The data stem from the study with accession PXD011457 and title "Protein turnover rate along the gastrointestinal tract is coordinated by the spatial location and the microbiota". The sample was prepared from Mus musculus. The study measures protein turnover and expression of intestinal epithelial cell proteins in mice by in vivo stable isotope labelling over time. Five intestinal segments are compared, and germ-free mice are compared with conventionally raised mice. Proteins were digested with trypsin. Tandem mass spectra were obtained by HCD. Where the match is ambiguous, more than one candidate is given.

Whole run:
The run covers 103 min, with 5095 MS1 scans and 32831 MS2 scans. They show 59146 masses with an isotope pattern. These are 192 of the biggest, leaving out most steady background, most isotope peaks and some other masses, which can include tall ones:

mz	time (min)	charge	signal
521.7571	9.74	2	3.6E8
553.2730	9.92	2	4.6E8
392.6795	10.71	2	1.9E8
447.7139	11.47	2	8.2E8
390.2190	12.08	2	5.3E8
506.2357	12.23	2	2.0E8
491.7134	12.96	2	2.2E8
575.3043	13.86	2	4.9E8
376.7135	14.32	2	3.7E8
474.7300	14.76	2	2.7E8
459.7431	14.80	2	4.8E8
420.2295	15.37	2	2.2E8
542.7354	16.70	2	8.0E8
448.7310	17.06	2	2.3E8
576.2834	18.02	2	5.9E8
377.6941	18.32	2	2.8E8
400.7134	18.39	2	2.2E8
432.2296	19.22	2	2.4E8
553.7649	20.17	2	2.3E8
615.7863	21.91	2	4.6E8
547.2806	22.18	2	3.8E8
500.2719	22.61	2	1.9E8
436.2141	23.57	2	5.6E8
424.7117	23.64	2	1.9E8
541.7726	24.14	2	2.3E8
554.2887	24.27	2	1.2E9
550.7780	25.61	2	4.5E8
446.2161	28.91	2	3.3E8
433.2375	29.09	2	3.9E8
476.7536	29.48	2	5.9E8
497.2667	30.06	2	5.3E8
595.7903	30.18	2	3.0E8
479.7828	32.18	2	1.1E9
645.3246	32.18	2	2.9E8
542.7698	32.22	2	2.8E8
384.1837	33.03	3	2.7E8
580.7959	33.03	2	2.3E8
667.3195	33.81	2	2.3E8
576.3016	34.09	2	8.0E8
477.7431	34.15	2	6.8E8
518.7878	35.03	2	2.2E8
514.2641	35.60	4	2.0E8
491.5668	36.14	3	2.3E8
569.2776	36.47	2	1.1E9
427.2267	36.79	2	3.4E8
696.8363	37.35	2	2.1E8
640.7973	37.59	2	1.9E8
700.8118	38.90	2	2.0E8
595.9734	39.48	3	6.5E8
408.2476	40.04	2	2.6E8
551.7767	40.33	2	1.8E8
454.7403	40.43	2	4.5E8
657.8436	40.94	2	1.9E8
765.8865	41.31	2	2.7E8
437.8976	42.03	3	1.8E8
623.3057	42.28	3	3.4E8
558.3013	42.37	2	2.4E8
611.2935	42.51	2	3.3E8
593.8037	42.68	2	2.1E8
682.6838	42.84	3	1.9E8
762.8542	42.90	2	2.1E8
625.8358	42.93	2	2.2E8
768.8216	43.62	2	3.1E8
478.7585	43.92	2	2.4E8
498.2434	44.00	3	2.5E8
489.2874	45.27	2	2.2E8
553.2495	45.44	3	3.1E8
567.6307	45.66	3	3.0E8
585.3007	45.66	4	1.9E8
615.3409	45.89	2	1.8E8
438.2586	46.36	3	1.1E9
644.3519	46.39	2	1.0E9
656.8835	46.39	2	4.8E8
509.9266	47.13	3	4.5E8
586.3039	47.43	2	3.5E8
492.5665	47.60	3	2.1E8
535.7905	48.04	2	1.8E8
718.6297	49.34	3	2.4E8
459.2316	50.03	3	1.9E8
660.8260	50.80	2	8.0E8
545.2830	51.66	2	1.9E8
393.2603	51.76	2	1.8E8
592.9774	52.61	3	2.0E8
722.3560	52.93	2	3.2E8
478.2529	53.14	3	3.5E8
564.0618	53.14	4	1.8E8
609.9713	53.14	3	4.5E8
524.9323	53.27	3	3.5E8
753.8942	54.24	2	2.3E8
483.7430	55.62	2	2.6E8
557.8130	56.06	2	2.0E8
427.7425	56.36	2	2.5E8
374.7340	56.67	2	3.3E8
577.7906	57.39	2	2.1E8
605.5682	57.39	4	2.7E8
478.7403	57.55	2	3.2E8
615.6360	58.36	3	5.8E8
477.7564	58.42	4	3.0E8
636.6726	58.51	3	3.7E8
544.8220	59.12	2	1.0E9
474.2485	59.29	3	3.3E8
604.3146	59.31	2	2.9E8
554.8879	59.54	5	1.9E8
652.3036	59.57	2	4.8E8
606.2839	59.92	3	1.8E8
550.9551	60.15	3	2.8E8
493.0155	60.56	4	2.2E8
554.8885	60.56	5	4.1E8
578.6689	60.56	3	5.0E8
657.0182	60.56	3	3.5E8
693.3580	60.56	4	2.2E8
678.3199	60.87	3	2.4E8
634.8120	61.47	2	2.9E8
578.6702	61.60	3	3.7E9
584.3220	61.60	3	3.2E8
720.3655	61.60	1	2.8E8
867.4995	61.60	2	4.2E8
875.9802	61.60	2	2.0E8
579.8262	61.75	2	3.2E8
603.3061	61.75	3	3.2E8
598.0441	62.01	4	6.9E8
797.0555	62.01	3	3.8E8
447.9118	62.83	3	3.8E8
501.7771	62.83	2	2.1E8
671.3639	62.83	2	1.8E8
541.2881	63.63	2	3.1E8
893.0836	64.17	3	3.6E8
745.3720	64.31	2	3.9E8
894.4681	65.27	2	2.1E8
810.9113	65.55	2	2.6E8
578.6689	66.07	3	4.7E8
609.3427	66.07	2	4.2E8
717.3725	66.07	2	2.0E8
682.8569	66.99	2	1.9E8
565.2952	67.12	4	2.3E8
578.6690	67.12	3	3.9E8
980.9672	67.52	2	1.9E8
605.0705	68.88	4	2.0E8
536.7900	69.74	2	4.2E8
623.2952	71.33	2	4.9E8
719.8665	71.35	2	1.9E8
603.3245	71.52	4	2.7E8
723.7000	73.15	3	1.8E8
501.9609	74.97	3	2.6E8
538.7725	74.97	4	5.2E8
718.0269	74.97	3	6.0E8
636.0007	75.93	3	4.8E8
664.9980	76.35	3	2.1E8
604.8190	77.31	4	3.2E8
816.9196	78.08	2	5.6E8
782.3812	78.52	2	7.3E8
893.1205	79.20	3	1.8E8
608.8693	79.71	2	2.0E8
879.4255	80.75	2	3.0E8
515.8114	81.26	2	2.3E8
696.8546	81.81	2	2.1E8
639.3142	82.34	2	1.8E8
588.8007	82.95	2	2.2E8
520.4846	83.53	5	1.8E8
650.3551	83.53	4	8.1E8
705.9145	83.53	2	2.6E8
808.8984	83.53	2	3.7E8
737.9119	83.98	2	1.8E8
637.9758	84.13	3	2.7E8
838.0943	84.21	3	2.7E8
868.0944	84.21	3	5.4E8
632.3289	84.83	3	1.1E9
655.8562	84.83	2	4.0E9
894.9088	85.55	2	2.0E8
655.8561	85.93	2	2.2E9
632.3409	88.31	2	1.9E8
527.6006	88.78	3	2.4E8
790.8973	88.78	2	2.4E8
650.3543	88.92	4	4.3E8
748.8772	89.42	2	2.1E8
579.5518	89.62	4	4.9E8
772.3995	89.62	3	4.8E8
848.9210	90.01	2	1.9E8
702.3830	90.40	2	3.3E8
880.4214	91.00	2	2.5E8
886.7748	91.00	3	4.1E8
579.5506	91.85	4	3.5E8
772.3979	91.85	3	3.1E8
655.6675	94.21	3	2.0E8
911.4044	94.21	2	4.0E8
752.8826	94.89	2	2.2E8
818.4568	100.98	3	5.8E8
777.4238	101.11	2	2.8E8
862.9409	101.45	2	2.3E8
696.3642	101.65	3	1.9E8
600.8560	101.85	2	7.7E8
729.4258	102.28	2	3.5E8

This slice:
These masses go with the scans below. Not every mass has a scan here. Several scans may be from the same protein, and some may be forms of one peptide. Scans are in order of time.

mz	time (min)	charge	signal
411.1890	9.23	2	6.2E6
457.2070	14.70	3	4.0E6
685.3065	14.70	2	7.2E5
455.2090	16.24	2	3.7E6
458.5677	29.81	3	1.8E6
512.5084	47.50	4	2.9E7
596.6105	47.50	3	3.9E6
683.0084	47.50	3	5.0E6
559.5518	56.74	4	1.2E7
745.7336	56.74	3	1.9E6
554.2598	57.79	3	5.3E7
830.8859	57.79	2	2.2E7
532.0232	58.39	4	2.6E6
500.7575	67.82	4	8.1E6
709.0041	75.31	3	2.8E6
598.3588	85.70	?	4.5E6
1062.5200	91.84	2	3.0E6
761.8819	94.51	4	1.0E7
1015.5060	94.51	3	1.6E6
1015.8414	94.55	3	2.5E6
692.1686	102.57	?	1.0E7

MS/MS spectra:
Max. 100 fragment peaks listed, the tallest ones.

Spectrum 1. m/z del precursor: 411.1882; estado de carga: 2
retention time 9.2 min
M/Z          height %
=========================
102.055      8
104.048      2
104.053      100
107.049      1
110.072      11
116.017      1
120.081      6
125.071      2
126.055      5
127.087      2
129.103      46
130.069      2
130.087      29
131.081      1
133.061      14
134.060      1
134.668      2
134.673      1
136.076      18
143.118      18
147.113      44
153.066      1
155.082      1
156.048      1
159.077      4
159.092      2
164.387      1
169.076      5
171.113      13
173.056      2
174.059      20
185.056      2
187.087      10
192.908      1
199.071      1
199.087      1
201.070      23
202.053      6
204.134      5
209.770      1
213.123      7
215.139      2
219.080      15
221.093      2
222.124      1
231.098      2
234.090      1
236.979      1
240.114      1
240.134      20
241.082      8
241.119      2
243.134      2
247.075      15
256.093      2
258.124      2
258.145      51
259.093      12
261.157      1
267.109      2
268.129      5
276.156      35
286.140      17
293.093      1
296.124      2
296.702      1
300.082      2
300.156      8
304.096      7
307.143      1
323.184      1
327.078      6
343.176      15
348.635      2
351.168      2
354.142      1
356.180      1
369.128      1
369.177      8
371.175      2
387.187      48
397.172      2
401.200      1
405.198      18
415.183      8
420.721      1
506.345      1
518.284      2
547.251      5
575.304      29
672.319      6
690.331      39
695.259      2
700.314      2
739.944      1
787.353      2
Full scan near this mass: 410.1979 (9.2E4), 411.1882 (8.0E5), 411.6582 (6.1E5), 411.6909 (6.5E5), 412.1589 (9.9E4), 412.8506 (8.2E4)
Peak assignments: 147.11 (y1 +K) | 276.16 (y2 +E) | 405.20 (y3 +E) | 518.28 (y4 +I) | 575.30 (y5 +G) | 690.33 (y6 +D) | 247.08 (b2 +MD) | 304.10 (b3 +G) | 129.10 (y1-H2O) | 130.09 (y1-NH3) | 258.15 (y2-H2O) | 387.19 (y3-H2O) | 672.32 (y6-H2O) | 219.08 (a2) | 143.12 (int GI-CO) | 171.11 (int GI) | 173.06 (int DG) | 215.14 (int IE-CO) | 231.10 (int EE-CO) | 241.08 (int EE-H2O) | 243.13 (int IE) | 259.09 (int EE) | 286.14 (int DGI) | 300.16 (int GIE) | 415.18 (int DGIE) | 102.06 (imm(E)) | 104.05 (imm(M))
Rank 1: MDGIEEK
Reliability: 99%

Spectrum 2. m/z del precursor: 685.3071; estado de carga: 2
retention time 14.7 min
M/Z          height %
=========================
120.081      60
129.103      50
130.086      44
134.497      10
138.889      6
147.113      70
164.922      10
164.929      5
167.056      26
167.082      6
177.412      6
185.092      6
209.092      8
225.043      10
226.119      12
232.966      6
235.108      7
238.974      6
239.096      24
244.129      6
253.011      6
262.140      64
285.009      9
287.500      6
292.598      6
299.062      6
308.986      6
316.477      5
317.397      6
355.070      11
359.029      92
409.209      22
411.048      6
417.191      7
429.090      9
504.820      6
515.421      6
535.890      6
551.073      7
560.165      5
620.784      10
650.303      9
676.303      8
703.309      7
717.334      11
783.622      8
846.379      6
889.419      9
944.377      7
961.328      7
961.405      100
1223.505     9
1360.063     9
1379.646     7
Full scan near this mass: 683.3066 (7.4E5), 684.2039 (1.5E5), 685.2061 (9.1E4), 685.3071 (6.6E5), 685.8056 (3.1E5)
Peak assignments: 147.11 (y1 +K) | 262.14 (y2 +D) | 409.21 (y3 +F) | 620.78 (y10^2) | 417.19 (b3 +EMR) | 717.33 (b6 +ATQ) | 846.38 (b7 +E) | 961.41 (b8 +D) | 1223.51 (b10 +FD) | 129.10 (y1-H2O) | 130.09 (y1-NH3) | 244.13 (y2-H2O) | 944.38 (b8-NH3) | 676.30 (p-H2O^2) | 120.08 (imm(F))
Rank 1: EMRATQEDFDK
Reliability: 99%

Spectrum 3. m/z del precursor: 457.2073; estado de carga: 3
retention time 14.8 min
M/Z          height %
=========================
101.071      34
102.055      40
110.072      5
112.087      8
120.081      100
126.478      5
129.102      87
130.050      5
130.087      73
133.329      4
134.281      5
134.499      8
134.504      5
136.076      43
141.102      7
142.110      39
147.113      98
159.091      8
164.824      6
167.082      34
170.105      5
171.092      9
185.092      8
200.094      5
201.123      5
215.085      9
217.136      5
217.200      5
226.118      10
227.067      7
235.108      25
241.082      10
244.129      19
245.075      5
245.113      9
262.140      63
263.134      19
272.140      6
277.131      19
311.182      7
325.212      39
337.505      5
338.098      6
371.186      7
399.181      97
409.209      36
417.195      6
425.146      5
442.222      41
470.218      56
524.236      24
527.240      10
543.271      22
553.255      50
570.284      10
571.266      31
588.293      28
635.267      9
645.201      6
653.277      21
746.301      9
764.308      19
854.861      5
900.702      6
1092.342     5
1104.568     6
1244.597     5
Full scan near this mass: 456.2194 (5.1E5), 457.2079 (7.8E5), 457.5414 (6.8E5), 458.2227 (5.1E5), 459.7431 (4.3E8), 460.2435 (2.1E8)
Same neutral mass as scan 2, in a different charge state and at about the same time. Shared peaks include scan 2's b3, y1, y2 and y3.
Peak assignments: 147.11 (y1 +K) | 262.14 (y2 +D) | 409.21 (y3 +F) | 524.24 (y4 +D) | 653.28 (y5 +E) | 417.20 (b3 +EMR) | 129.10 (y1-H2O) | 130.09 (y1-NH3) | 244.13 (y2-H2O) | 245.11 (y2-NH3) | 635.27 (y5-H2O) | 764.31 (y6-NH3) | 399.18 (b3-H2O) | 200.09 (b3-H2O^2) | 470.22 (b4-H2O) | 571.27 (b5-H2O) | 102.06 (a1) | 227.07 (int ED-H2O) | 245.08 (int ED) | 101.07 (imm(Q)) | 112.09 (imm(R-NH3)) | 120.08 (imm(F))
Rank 1: EMRATQEDFDK
Reliability: 99%

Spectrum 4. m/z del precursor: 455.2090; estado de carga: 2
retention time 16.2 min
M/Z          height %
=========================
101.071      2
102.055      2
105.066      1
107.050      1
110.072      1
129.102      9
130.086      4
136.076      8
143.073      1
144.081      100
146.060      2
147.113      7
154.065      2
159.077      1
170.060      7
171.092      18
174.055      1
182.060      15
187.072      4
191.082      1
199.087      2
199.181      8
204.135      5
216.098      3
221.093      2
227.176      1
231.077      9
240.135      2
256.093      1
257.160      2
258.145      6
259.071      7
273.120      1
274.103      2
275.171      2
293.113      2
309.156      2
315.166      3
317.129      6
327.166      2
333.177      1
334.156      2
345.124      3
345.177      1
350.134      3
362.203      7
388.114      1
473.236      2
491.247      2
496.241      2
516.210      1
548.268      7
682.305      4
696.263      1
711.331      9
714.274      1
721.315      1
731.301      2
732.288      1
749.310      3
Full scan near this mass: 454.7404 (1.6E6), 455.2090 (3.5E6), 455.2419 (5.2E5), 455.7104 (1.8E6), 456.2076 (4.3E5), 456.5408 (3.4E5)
Peak assignments: none
Rank 1: no peptide assigned

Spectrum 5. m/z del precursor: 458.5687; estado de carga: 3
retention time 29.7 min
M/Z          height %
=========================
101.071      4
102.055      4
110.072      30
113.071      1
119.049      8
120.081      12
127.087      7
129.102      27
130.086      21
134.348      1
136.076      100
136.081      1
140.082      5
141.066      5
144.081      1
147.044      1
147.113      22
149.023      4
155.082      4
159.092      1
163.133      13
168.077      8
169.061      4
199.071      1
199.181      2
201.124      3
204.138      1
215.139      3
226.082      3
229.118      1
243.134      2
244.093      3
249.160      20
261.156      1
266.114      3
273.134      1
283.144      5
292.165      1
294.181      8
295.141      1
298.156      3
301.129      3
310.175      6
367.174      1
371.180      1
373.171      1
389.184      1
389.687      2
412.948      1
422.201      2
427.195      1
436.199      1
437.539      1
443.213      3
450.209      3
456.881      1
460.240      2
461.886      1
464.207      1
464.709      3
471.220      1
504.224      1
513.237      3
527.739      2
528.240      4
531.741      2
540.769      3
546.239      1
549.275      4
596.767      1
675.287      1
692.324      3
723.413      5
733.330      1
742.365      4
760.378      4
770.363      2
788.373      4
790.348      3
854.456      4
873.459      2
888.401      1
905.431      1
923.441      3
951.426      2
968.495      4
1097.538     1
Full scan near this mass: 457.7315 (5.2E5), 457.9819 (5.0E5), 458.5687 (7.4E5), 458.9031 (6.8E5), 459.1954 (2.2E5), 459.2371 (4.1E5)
Peak assignments: 147.11 (y1 +K) | 310.18 (y2 +Y) | 723.41 (y6) | 854.46 (y7 +M) | 968.50 (y8 +N) | 1097.54 (y9 +E) | 549.28 (y9^2) | 951.43 (b8) | 129.10 (y1-H2O) | 130.09 (y1-NH3) | 292.17 (y2-H2O) | 249.16 (a2) | 923.44 (a8) | 215.14 (int IE-CO) | 226.08 (int EN-H2O) | 243.13 (int IE) | 244.09 (int EN) | 102.06 (imm(E)) | 136.08 (imm(Y))
Rank 1: YIENMSRGIYK
Reliability: 99%

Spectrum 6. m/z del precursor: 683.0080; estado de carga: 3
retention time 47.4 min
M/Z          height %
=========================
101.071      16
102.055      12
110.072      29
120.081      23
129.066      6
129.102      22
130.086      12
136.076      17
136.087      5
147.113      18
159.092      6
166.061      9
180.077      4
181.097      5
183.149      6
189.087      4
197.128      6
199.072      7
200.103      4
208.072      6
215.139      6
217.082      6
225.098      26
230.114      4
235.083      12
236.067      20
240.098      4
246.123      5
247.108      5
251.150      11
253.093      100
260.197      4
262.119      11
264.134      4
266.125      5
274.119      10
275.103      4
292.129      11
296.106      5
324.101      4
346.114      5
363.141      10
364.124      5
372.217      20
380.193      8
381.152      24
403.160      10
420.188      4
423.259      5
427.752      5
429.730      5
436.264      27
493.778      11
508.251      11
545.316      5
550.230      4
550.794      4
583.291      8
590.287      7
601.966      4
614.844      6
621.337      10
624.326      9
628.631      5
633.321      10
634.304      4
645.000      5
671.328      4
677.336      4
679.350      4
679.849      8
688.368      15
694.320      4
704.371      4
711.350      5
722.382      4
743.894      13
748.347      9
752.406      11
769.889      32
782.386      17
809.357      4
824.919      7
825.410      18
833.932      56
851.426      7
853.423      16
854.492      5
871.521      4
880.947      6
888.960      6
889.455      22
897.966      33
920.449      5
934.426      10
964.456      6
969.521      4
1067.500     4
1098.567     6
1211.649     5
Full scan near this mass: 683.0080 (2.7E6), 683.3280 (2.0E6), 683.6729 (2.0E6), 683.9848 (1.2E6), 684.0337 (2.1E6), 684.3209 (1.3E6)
Peak assignments: 147.11 (y1 +K) | 545.32 (y4 +NQR) | 871.52 (y7 +AVR) | 436.26 (y7^2) | 493.78 (y8^2 +D) | 614.84 (y10^2 +LE) | 752.41 (y12^2 +QF) | 833.93 (y13^2 +Y) | 897.97 (y14^2 +Q) | 253.09 (b2 +DH) | 381.15 (b3 +Q) | 129.10 (y1-H2O) | 130.09 (y1-NH3) | 854.49 (y7-NH3) | 427.75 (y7-NH3^2) | 969.52 (y8-NH3) | 1098.57 (y9-NH3) | 1211.65 (y10-NH3) | 743.89 (y12-NH3^2) | 888.96 (y14-H2O^2) | 889.46 (y14-NH3^2) | 235.08 (b2-H2O) | 363.14 (b3-H2O) | 364.12 (b3-NH3) | 225.10 (a2) | 677.34 (p-NH3^3) | 264.13 (int QY-CO) | 266.13 (int HQ) | 292.13 (int QY) | 420.19 (int QYQ) | 101.07 (imm(Q)) | 102.06 (imm(E)) | 110.07 (imm(H)) | 120.08 (imm(F)) | 136.08 (imm(Y))
Rank 1: DHQYQFLEDAVRNQRK
Reliability: 99%

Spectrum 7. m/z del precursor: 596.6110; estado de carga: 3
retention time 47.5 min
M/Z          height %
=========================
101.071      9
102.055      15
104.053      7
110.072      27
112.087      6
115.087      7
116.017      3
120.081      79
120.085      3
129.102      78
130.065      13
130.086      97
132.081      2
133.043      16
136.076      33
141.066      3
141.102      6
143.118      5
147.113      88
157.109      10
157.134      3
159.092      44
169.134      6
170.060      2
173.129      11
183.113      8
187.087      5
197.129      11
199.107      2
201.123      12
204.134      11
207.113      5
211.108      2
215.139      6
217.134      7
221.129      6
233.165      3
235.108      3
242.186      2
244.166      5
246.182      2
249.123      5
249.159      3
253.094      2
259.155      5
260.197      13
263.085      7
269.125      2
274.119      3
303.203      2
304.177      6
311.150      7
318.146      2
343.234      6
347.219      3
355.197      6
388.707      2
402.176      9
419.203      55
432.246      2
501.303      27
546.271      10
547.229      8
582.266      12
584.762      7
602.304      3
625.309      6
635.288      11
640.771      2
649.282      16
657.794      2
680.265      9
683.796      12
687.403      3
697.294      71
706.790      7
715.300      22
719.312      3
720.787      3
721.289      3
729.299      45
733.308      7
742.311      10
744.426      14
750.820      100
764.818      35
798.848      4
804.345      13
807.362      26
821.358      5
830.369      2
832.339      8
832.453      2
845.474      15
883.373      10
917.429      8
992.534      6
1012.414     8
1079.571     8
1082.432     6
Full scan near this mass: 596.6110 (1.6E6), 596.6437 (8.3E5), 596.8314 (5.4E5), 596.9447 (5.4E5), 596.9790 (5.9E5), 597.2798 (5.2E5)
Peak assignments: 147.11 (y1 +K) | 260.20 (y2 +I) | 388.71 (y6^2) | 546.27 (y8^2 +WE) | 304.18 (b2 +RF) | 419.20 (b3 +D) | 582.27 (b4 +Y) | 697.29 (b5 +D) | 883.37 (b6 +W) | 1012.41 (b7 +E) | 584.76 (b8^2 +R) | 649.28 (b9^2 +E) | 729.30 (b10^2 +C[Carbamidomethyl]) | 764.82 (b11^2 +A) | 821.36 (b12^2 +I) | 129.10 (y1-H2O) | 130.09 (y1-NH3) | 242.19 (y2-H2O) | 807.36 (y12-H2O^2) | 402.18 (b3-NH3) | 680.27 (b5-NH3) | 640.77 (b9-NH3^2) | 720.79 (b10-NH3^2) | 102.06 (imm(E)) | 112.09 (imm(R-NH3)) | 120.08 (imm(F)) | 133.04 (imm(C(cam))) | 136.08 (imm(Y)) | 159.09 (imm(W)) | 721.29 (b10-NH3^2 iso1)
Rank 1: RFDYDWEREC[Carbamidomethyl]AIK
Reliability: 99%
Probably co-isolated: ISFTGSVPTGVK, charge 2, m/z 596.83; its peaks: 201.12 (b2) | 246.18 (y2) | 303.20 (y3) | 501.30 (y5) | 687.40 (y7) | 744.43 (y8) | 845.47 (y9) | 992.53 (y10) | 1079.57 (y11)

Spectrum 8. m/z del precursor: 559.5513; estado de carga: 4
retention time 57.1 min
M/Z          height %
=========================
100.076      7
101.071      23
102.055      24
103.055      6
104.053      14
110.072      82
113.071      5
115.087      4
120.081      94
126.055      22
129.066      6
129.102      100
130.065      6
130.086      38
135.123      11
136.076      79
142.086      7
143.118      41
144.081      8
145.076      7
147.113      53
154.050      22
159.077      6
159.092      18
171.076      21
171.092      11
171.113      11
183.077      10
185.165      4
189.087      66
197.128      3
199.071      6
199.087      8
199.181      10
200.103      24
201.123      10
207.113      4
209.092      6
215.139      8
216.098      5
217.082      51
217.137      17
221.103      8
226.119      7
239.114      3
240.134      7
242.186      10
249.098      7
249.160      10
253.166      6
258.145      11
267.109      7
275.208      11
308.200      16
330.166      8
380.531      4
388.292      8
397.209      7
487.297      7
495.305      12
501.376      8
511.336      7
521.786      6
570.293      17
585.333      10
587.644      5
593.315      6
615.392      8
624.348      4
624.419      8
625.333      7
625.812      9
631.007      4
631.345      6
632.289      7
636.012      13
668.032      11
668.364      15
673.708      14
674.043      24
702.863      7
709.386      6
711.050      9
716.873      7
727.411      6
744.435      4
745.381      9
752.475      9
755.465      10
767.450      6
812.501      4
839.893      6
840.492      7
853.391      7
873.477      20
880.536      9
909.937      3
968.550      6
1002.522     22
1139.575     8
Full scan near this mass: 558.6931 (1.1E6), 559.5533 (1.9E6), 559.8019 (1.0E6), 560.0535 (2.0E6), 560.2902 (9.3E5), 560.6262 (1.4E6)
Peak assignments: 147.11 (y1 +K) | 615.39 (y5) | 308.20 (y5^2) | 744.44 (y6 +E) | 873.48 (y7 +E) | 1002.52 (y8 +E) | 1139.58 (y9 +H) | 570.29 (y9^2) | 380.53 (y9^3) | 636.01 (y15^3) | 673.71 (y16^3 +L) | 217.08 (b2 +SE) | 330.17 (b3 +L) | 727.41 (b6 +LRQ) | 840.49 (b7 +L) | 968.55 (b8 +Q) | 129.10 (y1-H2O) | 130.09 (y1-NH3) | 258.15 (y2-NH3) | 625.81 (y10-NH3^2) | 199.07 (b2-H2O) | 189.09 (a2) | 812.50 (a7) | 511.34 (int LLRQ) | 101.07 (imm(Q)) | 102.06 (imm(E)) | 110.07 (imm(H)) | 674.04 (y16^3 iso1)
Rank 1: SELLRQLQQHEEELRAQK
Reliability: 99%

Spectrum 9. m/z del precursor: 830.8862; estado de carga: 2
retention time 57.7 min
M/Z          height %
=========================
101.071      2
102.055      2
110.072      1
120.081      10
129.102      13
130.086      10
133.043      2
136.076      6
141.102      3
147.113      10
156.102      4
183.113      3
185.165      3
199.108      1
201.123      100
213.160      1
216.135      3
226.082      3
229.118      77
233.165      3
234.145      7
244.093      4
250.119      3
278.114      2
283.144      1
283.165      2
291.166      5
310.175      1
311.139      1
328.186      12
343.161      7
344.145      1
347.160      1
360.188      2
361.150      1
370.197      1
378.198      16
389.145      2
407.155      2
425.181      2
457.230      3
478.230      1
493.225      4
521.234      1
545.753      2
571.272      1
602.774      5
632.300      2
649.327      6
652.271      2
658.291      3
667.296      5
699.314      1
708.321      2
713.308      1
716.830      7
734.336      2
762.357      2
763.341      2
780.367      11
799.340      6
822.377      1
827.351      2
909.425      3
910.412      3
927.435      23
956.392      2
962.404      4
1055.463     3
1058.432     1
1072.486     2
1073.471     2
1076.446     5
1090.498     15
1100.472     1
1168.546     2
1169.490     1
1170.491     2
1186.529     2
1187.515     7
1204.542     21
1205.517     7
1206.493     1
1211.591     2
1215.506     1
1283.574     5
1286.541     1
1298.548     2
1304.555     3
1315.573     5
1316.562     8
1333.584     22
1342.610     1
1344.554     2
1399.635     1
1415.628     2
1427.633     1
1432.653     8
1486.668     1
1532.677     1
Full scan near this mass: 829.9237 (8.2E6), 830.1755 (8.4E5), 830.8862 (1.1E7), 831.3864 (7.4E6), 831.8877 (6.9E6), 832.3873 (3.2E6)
Peak assignments: 147.11 (y1 +K) | 234.15 (y2 +S) | 291.17 (y3 +G) | 378.20 (y4 +S) | 493.23 (y5 +D) | 649.33 (y6 +R) | 780.37 (y7 +M) | 927.44 (y8 +F) | 1090.50 (y9 +Y) | 545.75 (y9^2) | 1204.54 (y10 +N) | 602.77 (y10^2) | 1333.58 (y11 +E) | 667.30 (y11^2) | 1432.65 (y12 +V) | 716.83 (y12^2) | 229.12 (b2 +DI) | 328.19 (b3 +V) | 457.23 (b4 +E) | 571.27 (b5 +N) | 734.34 (b6 +Y) | 1168.55 (b9 +FMR) | 1283.57 (b10 +D) | 1427.63 (b12 +SG) | 129.10 (y1-H2O) | 130.09 (y1-NH3) | 216.14 (y2-H2O) | 360.19 (y4-H2O) | 632.30 (y6-NH3) | 762.36 (y7-H2O) | 763.34 (y7-NH3) | 909.43 (y8-H2O) | 910.41 (y8-NH3) | 1072.49 (y9-H2O) | 1073.47 (y9-NH3) | 1186.53 (y10-H2O) | 1187.52 (y10-NH3) | 1315.57 (y11-H2O) | 1316.56 (y11-NH3) | 658.29 (y11-H2O^2) | 1415.63 (y12-NH3) | 708.32 (y12-NH3^2) | 310.18 (b3-H2O) | 201.12 (a2) | 1399.64 (a12) | 822.38 (p-NH3^2) | 185.17 (int IV-CO) | 213.16 (int IV) | 226.08 (int EN-H2O) | 244.09 (int EN) | 250.12 (int NY-CO) | 278.11 (int NY) | 283.14 (int YF-CO) | 311.14 (int YF) | 343.16 (int VEN) | 389.15 (int ENY-H2O) | 407.16 (int ENY) | 425.18 (int NYF) | 102.06 (imm(E)) | 120.08 (imm(F)) | 136.08 (imm(Y))
Rank 1: DIVENYFMRDSGSK
Reliability: 99%

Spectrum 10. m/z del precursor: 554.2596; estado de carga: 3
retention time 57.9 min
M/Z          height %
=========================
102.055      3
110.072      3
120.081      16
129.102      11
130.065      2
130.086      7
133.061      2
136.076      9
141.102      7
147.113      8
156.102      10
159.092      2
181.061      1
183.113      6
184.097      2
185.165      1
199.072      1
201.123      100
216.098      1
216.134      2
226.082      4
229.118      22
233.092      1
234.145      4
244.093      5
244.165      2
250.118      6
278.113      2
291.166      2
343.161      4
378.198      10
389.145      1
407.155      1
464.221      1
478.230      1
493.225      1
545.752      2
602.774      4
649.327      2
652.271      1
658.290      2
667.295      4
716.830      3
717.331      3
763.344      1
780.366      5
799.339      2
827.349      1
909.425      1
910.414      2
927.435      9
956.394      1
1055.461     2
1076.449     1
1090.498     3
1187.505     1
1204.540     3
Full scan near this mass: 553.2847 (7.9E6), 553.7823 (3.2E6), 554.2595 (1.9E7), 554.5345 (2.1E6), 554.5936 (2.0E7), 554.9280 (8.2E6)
The same neutral mass as scan 9, at another charge and at about the same time. Recurring here: that scan's y7, y8, y9, y9^2, y10, y10^2, y11^2 and y12^2.
Peak assignments: 147.11 (y1 +K) | 234.15 (y2 +S) | 291.17 (y3 +G) | 378.20 (y4 +S) | 493.23 (y5 +D) | 649.33 (y6 +R) | 780.37 (y7 +M) | 927.44 (y8 +F) | 464.22 (y8^2) | 1090.50 (y9 +Y) | 545.75 (y9^2) | 1204.54 (y10 +N) | 602.77 (y10^2) | 667.30 (y11^2 +E) | 716.83 (y12^2 +V) | 229.12 (b2 +DI) | 129.10 (y1-H2O) | 130.09 (y1-NH3) | 216.13 (y2-H2O) | 763.34 (y7-NH3) | 909.43 (y8-H2O) | 910.41 (y8-NH3) | 1187.51 (y10-NH3) | 658.29 (y11-H2O^2) | 201.12 (a2) | 216.10 (int EN-CO) | 226.08 (int EN-H2O) | 244.09 (int EN) | 250.12 (int NY-CO) | 278.11 (int NY) | 343.16 (int VEN) | 389.15 (int ENY-H2O) | 407.16 (int ENY) | 102.06 (imm(E)) | 120.08 (imm(F)) | 136.08 (imm(Y)) | 717.33 (y12^2 iso1)
Rank 1: DIVENYFMRDSGSK
Reliability: 99%

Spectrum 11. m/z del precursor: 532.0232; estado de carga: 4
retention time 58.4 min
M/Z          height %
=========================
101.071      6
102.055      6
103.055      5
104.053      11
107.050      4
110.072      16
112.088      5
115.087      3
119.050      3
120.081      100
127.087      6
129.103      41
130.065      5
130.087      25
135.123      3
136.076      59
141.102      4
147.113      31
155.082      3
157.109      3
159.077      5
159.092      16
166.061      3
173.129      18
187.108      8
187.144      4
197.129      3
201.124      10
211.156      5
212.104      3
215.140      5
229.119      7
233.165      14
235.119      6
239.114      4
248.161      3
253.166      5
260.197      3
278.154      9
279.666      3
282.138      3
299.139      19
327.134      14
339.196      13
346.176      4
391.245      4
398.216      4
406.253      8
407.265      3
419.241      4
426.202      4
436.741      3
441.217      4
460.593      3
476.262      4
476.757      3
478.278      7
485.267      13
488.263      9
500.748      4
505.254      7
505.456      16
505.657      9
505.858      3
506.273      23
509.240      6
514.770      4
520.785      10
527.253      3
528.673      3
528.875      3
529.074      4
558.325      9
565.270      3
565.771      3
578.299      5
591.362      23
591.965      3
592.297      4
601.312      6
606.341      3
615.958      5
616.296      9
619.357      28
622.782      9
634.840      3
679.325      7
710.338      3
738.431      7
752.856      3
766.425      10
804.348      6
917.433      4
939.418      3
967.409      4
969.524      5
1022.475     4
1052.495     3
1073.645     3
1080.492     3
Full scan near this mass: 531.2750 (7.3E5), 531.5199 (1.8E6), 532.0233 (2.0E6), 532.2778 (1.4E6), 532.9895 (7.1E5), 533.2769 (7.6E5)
Peak assignments: 147.11 (y1 +K) | 278.15 (y2 +M) | 441.22 (y3 +Y) | 500.75 (y8^2) | 565.27 (y9^2 +E) | 622.78 (y10^2 +D) | 679.33 (y11^2 +L) | 752.86 (y12^2 +F) | 419.24 (b3 +RVY) | 506.27 (b4 +S) | 619.36 (b5 +L) | 766.43 (b6 +F) | 129.10 (y1-H2O) | 130.09 (y1-NH3) | 488.26 (b4-H2O) | 391.25 (a3) | 478.28 (a4) | 591.36 (a5) | 738.43 (a6) | 101.07 (imm(Q)) | 102.06 (imm(E)) | 104.05 (imm(M)) | 112.09 (imm(R-NH3)) | 120.08 (imm(F)) | 136.08 (imm(Y)) | 565.77 (y9^2 iso1)
Rank 1: RVYSLFLDESRSTQYMK selected as M+2
Reliability: 99%

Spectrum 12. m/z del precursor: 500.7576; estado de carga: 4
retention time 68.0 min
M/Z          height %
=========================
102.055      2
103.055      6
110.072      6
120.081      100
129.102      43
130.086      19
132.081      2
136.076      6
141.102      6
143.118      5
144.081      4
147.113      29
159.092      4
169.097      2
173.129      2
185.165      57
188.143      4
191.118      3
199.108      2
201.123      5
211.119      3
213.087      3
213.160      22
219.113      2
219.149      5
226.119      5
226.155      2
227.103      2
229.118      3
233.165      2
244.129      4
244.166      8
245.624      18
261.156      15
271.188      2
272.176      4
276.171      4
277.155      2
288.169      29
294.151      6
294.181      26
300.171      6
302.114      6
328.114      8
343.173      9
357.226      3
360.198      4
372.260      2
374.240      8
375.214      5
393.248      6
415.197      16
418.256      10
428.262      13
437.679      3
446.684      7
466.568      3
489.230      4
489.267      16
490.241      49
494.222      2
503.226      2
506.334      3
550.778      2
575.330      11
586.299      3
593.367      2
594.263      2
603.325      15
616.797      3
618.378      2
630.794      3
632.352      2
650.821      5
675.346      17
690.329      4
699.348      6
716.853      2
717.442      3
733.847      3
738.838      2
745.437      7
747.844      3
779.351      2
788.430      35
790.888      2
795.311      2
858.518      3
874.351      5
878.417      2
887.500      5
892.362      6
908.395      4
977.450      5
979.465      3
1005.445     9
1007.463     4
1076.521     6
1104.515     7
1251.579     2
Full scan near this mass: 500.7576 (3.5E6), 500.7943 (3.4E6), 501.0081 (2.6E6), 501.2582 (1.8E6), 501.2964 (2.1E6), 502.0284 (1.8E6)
Peak assignments: 147.11 (y1 +K) | 294.18 (y2 +F) | 393.25 (y3 +V) | 506.33 (y4 +I) | 593.37 (y5 +S) | 586.30 (y9^2) | 650.82 (y10^2 +E) | 699.35 (y11^2 +P) | 466.57 (y11^3) | 219.11 (b2 +FA) | 375.21 (b3 +R) | 490.24 (b4 +D) | 245.62 (b4^2) | 603.33 (b5 +I) | 550.78 (b9^2) | 630.79 (b10^2 +C[Carbamidomethyl]) | 747.84 (b12^2 +FS) | 129.10 (y1-H2O) | 130.09 (y1-NH3) | 276.17 (y2-H2O) | 277.16 (y2-NH3) | 738.84 (b12-H2O^2) | 191.12 (a2) | 575.33 (a5) | 343.17 (int ARD) | 102.06 (imm(E)) | 120.08 (imm(F))
Rank 1: FARDIPEDRC[Carbamidomethyl]FSIVFK
Reliability: 99%

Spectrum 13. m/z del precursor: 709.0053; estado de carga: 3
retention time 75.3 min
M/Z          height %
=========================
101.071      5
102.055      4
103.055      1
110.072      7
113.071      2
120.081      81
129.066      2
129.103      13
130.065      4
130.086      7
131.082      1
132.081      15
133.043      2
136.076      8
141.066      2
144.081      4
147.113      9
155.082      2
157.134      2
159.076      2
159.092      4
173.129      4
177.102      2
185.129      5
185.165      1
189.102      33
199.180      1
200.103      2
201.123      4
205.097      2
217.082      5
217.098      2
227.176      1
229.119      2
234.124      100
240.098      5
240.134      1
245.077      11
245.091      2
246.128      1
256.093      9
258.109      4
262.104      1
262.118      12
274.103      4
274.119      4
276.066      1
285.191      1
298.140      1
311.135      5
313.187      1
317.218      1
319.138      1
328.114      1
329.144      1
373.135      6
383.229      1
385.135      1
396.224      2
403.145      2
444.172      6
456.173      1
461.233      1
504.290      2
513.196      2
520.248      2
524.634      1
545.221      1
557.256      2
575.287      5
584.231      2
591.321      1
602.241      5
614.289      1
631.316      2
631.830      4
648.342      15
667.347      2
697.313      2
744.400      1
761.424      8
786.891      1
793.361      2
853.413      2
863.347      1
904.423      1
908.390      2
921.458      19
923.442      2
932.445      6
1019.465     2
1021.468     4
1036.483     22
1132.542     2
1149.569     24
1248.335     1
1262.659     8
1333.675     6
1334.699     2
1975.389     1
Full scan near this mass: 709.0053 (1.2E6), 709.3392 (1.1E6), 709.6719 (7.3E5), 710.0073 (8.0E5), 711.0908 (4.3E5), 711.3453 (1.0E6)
Peak assignments: 147.11 (y1 +K) | 131.08 (y2^2 +N) | 504.29 (y4 +RS) | 591.32 (y5 +S) | 648.34 (y6 +G) | 761.42 (y7 +L) | 921.46 (y8 +C[Carbamidomethyl]) | 461.23 (y8^2) | 1036.48 (y9 +D) | 1149.57 (y10 +I) | 575.29 (y10^2) | 1262.66 (y11 +I) | 631.83 (y11^2) | 1333.68 (y12 +A) | 667.35 (y12^2) | 853.41 (y15^2 +DEQ) | 932.45 (y17^2 +GT) | 262.12 (b2 +[Carbamidomethyl]-GF) | 319.14 (b3 +G) | 863.35 (b8) | 129.10 (y1-H2O) | 130.09 (y1-NH3) | 631.32 (y6-NH3) | 744.40 (y7-NH3) | 904.42 (y8-NH3) | 1019.47 (y9-NH3) | 1132.54 (y10-NH3) | 786.89 (y14-H2O^2) | 923.44 (y17-H2O^2) | 234.12 (a2) | 141.07 (int GT-H2O) | 157.13 (int AI-CO) | 159.08 (int GT) | 177.10 (int FG-CO) | 185.13 (int AI) | 199.18 (int II-CO) | 200.10 (int QA) | 201.12 (int ID-CO) | 205.10 (int FG) | 217.08 (int TD) | 227.18 (int II) | 229.12 (int ID) | 240.10 (int EQ-H2O) | 245.08 (int DE) | 256.09 (int GTD-H2O) | 258.11 (int EQ) | 274.10 (int GTD) | 276.07 (int DC[Carbamidomethyl]) | 311.14 (int EQA-H2O) | 313.19 (int QAI) | 329.14 (int EQA) | 373.14 (int DEQ) | 403.15 (int GTDE) | 444.17 (int DEQA) | 101.07 (imm(Q)) | 102.06 (imm(E)) | 120.08 (imm(F)) | 133.04 (imm(C(cam)))
Rank 1: [Carbamidomethyl]-GFGTDEQAIIDC[Carbamidomethyl]LGSRSNK
Reliability: 65%
Close rivals: another sequence or form, 35%

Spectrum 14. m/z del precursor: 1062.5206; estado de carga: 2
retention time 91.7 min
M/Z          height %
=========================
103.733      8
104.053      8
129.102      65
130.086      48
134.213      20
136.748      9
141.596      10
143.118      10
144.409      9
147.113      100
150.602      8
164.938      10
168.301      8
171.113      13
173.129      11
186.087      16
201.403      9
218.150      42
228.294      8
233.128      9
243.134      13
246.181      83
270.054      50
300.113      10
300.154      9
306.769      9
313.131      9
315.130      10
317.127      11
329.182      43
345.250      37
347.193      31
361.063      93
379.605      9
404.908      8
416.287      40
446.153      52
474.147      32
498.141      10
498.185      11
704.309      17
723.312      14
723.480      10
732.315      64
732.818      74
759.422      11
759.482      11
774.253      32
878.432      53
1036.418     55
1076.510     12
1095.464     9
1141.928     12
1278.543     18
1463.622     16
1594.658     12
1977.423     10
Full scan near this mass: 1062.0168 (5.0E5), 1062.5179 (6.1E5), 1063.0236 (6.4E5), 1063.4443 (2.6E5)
Peak assignments: 147.11 (y1 +K) | 246.18 (y2 +V) | 345.25 (y3 +V) | 416.29 (y4 +A) | 1036.42 (b9) | 1278.54 (b11 +LE) | 1463.62 (b13 +QG) | 732.32 (b13^2) | 1594.66 (b14 +M) | 129.10 (y1-H2O) | 130.09 (y1-NH3) | 723.31 (b13-H2O^2) | 173.13 (a2) | 315.13 (int EQG) | 317.13 (int QGM) | 104.05 (imm(M)) | 732.82 (b13^2 iso1)
Rank 1: SIC[Carbamidomethyl]REMSGDLEQGMLAVVK selected as M+1
Reliability: 90%

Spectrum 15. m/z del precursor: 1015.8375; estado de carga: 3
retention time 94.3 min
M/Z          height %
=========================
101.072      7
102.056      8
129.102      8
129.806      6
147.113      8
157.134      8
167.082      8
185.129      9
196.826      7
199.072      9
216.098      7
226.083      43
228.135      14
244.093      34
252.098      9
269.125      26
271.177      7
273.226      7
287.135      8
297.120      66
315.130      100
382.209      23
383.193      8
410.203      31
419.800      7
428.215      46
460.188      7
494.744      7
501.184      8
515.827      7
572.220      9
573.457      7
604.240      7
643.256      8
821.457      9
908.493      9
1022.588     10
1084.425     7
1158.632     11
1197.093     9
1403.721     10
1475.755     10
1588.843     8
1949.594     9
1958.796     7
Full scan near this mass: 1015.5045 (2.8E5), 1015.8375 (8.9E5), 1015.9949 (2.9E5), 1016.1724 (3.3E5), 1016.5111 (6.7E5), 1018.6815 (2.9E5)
Peak assignments: 147.11 (y1 +K) | 821.46 (y7) | 908.49 (y8 +S) | 1158.63 (y10 +HL) | 1403.72 (y12 +MN) | 244.09 (b2 +EN) | 315.13 (b3 +A) | 428.22 (b4 +L) | 129.10 (y1-H2O) | 226.08 (b2-H2O) | 297.12 (b3-H2O) | 410.20 (b4-H2O) | 102.06 (a1) | 216.10 (a2) | 287.14 (a3) | 157.13 (int AL-CO) | 185.13 (int AL) | 228.14 (int VQ) | 101.07 (imm(Q))
Rank 1: ENALVQMADASQAQLAMNHLSGQRLYGK selected as M+1
Reliability: 40%
Close rivals: ENALVQMADASQAQLAMN[Deamidated]HLSGQRLYGK, 35%; ENALVQMADASQAQ[Deamidated]LAMNHLSGQRLYGK, 5%; ENALVQMADASQ[Deamidated]AQLAMNHLSGQRLYGK, 5%; another sequence or form, 15%
Either deamidation, or the instrument picked a heavier isotope.

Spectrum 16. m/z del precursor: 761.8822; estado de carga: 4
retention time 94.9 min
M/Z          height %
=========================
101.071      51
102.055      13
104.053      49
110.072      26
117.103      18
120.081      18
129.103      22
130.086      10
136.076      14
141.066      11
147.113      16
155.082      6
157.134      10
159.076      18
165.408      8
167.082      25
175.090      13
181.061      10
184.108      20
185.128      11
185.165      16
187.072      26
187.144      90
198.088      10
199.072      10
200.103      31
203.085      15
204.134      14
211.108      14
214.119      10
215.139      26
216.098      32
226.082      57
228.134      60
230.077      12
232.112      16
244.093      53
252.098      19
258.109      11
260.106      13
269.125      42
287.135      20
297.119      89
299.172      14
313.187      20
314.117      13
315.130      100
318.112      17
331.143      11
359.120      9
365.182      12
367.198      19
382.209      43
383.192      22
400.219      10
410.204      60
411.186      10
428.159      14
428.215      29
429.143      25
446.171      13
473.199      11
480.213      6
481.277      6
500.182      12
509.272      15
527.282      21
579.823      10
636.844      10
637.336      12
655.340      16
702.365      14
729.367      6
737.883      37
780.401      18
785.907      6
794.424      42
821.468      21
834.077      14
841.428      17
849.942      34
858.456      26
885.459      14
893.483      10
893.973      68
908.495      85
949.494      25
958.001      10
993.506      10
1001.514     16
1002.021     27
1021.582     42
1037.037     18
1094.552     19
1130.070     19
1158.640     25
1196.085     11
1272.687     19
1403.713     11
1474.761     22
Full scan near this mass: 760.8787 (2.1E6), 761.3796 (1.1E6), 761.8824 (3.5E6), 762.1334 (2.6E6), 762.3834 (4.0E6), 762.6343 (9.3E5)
Peak assignments: 147.11 (y1 +K) | 204.13 (y2 +G) | 367.20 (y3 +Y) | 821.47 (y7) | 908.50 (y8 +S) | 1021.58 (y9 +L) | 1158.64 (y10 +H) | 579.82 (y10^2) | 1272.69 (y11 +N) | 636.84 (y11^2) | 1403.71 (y12 +M) | 702.37 (y12^2) | 1474.76 (y13 +A) | 737.88 (y13^2) | 794.42 (y14^2 +L) | 858.46 (y15^2 +Q) | 893.97 (y16^2 +A) | 958.00 (y17^2 +Q) | 1001.51 (y18^2 +S) | 1037.04 (y19^2 +A) | 1094.55 (y20^2 +D) | 1130.07 (y21^2 +A) | 244.09 (b2 +EN) | 315.13 (b3 +A) | 428.22 (b4 +L) | 527.28 (b5 +V) | 655.34 (b6 +Q) | 129.10 (y1-H2O) | 130.09 (y1-NH3) | 729.37 (y13-NH3^2) | 785.91 (y14-NH3^2) | 849.94 (y15-NH3^2) | 885.46 (y16-NH3^2) | 949.49 (y17-NH3^2) | 226.08 (b2-H2O) | 297.12 (b3-H2O) | 410.20 (b4-H2O) | 411.19 (b4-NH3) | 509.27 (b5-H2O) | 637.34 (b6-H2O) | 102.06 (a1) | 216.10 (a2) | 287.14 (a3) | 400.22 (a4) | 141.07 (int AS-H2O) | 157.13 (int AL-CO) | 159.08 (int AS) | 175.09 (int MA-CO) | 185.13 (int AL) | 187.07 (int AD) | 200.10 (int QA) | 203.09 (int MA) | 228.13 (int VQ) | 232.11 (int QM-CO) | 258.11 (int ADA) | 260.11 (int QM) | 299.17 (int NAL) | 313.19 (int AQL) | 318.11 (int MAD) | 331.14 (int QMA) | 446.17 (int QMAD) | 101.07 (imm(Q)) | 104.05 (imm(M)) | 110.07 (imm(H)) | 136.08 (imm(Y)) | 1002.02 (y18^2 iso1)
Rank 1: ENALVQMADASQAQLAMNHLSGQRLYGK
Reliability: 99%

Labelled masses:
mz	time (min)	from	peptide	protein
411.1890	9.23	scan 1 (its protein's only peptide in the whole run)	MDGIEEK	Fadd (rests on one peptide)
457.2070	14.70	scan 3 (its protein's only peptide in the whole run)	EMRATQEDFDK	Elmo3 (rests on one peptide)
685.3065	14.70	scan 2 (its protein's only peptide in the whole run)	EMRATQEDFDK	Elmo3 (rests on one peptide)
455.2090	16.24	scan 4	unlabelled	-
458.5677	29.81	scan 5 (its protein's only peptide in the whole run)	YIENMSRGIYK	Phf6 (rests on one peptide)
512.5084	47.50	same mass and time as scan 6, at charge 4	DHQYQFLEDAVRNQRK	Trim28
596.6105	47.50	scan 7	RFDYDWEREC[Carbamidomethyl]AIK	Usp9x (or a close relative)
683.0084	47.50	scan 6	DHQYQFLEDAVRNQRK	Trim28
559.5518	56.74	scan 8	SELLRQLQQHEEELRAQK	Mrps31
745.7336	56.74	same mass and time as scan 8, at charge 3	SELLRQLQQHEEELRAQK	Mrps31
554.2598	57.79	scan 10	DIVENYFMRDSGSK	Trim28
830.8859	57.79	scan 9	DIVENYFMRDSGSK	Trim28
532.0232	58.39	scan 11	RVYSLFLDESRSTQYMK selected as M+2	Ruvbl2
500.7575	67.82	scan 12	FARDIPEDRC[Carbamidomethyl]FSIVFK	Plcd1
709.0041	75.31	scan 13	[Carbamidomethyl]-GFGTDEQAIIDC[Carbamidomethyl]LGSRSNK (uncertain)	Anxa11, if the peptide is right
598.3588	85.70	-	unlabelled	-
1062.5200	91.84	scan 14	SIC[Carbamidomethyl]REMSGDLEQGMLAVVK selected as M+1	Anxa11
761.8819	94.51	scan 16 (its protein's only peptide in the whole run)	ENALVQMADASQAQLAMNHLSGQRLYGK	Ptbp3 (rests on one peptide)
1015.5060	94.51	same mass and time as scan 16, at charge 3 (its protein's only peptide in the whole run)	ENALVQMADASQAQLAMNHLSGQRLYGK	Ptbp3 (rests on one peptide)
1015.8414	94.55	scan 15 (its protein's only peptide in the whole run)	ENALVQMADASQAQLAMNHLSGQRLYGK selected as M+1 (uncertain)	Ptbp3 (rests on one peptide)
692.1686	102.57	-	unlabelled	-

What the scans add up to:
- Scans 6, 9 and 10: 2 peptides of Transcription intermediary factor 1-beta (Trim28, Q62318). These scans cover residues 129-142 and 240-255 of its 834 residues.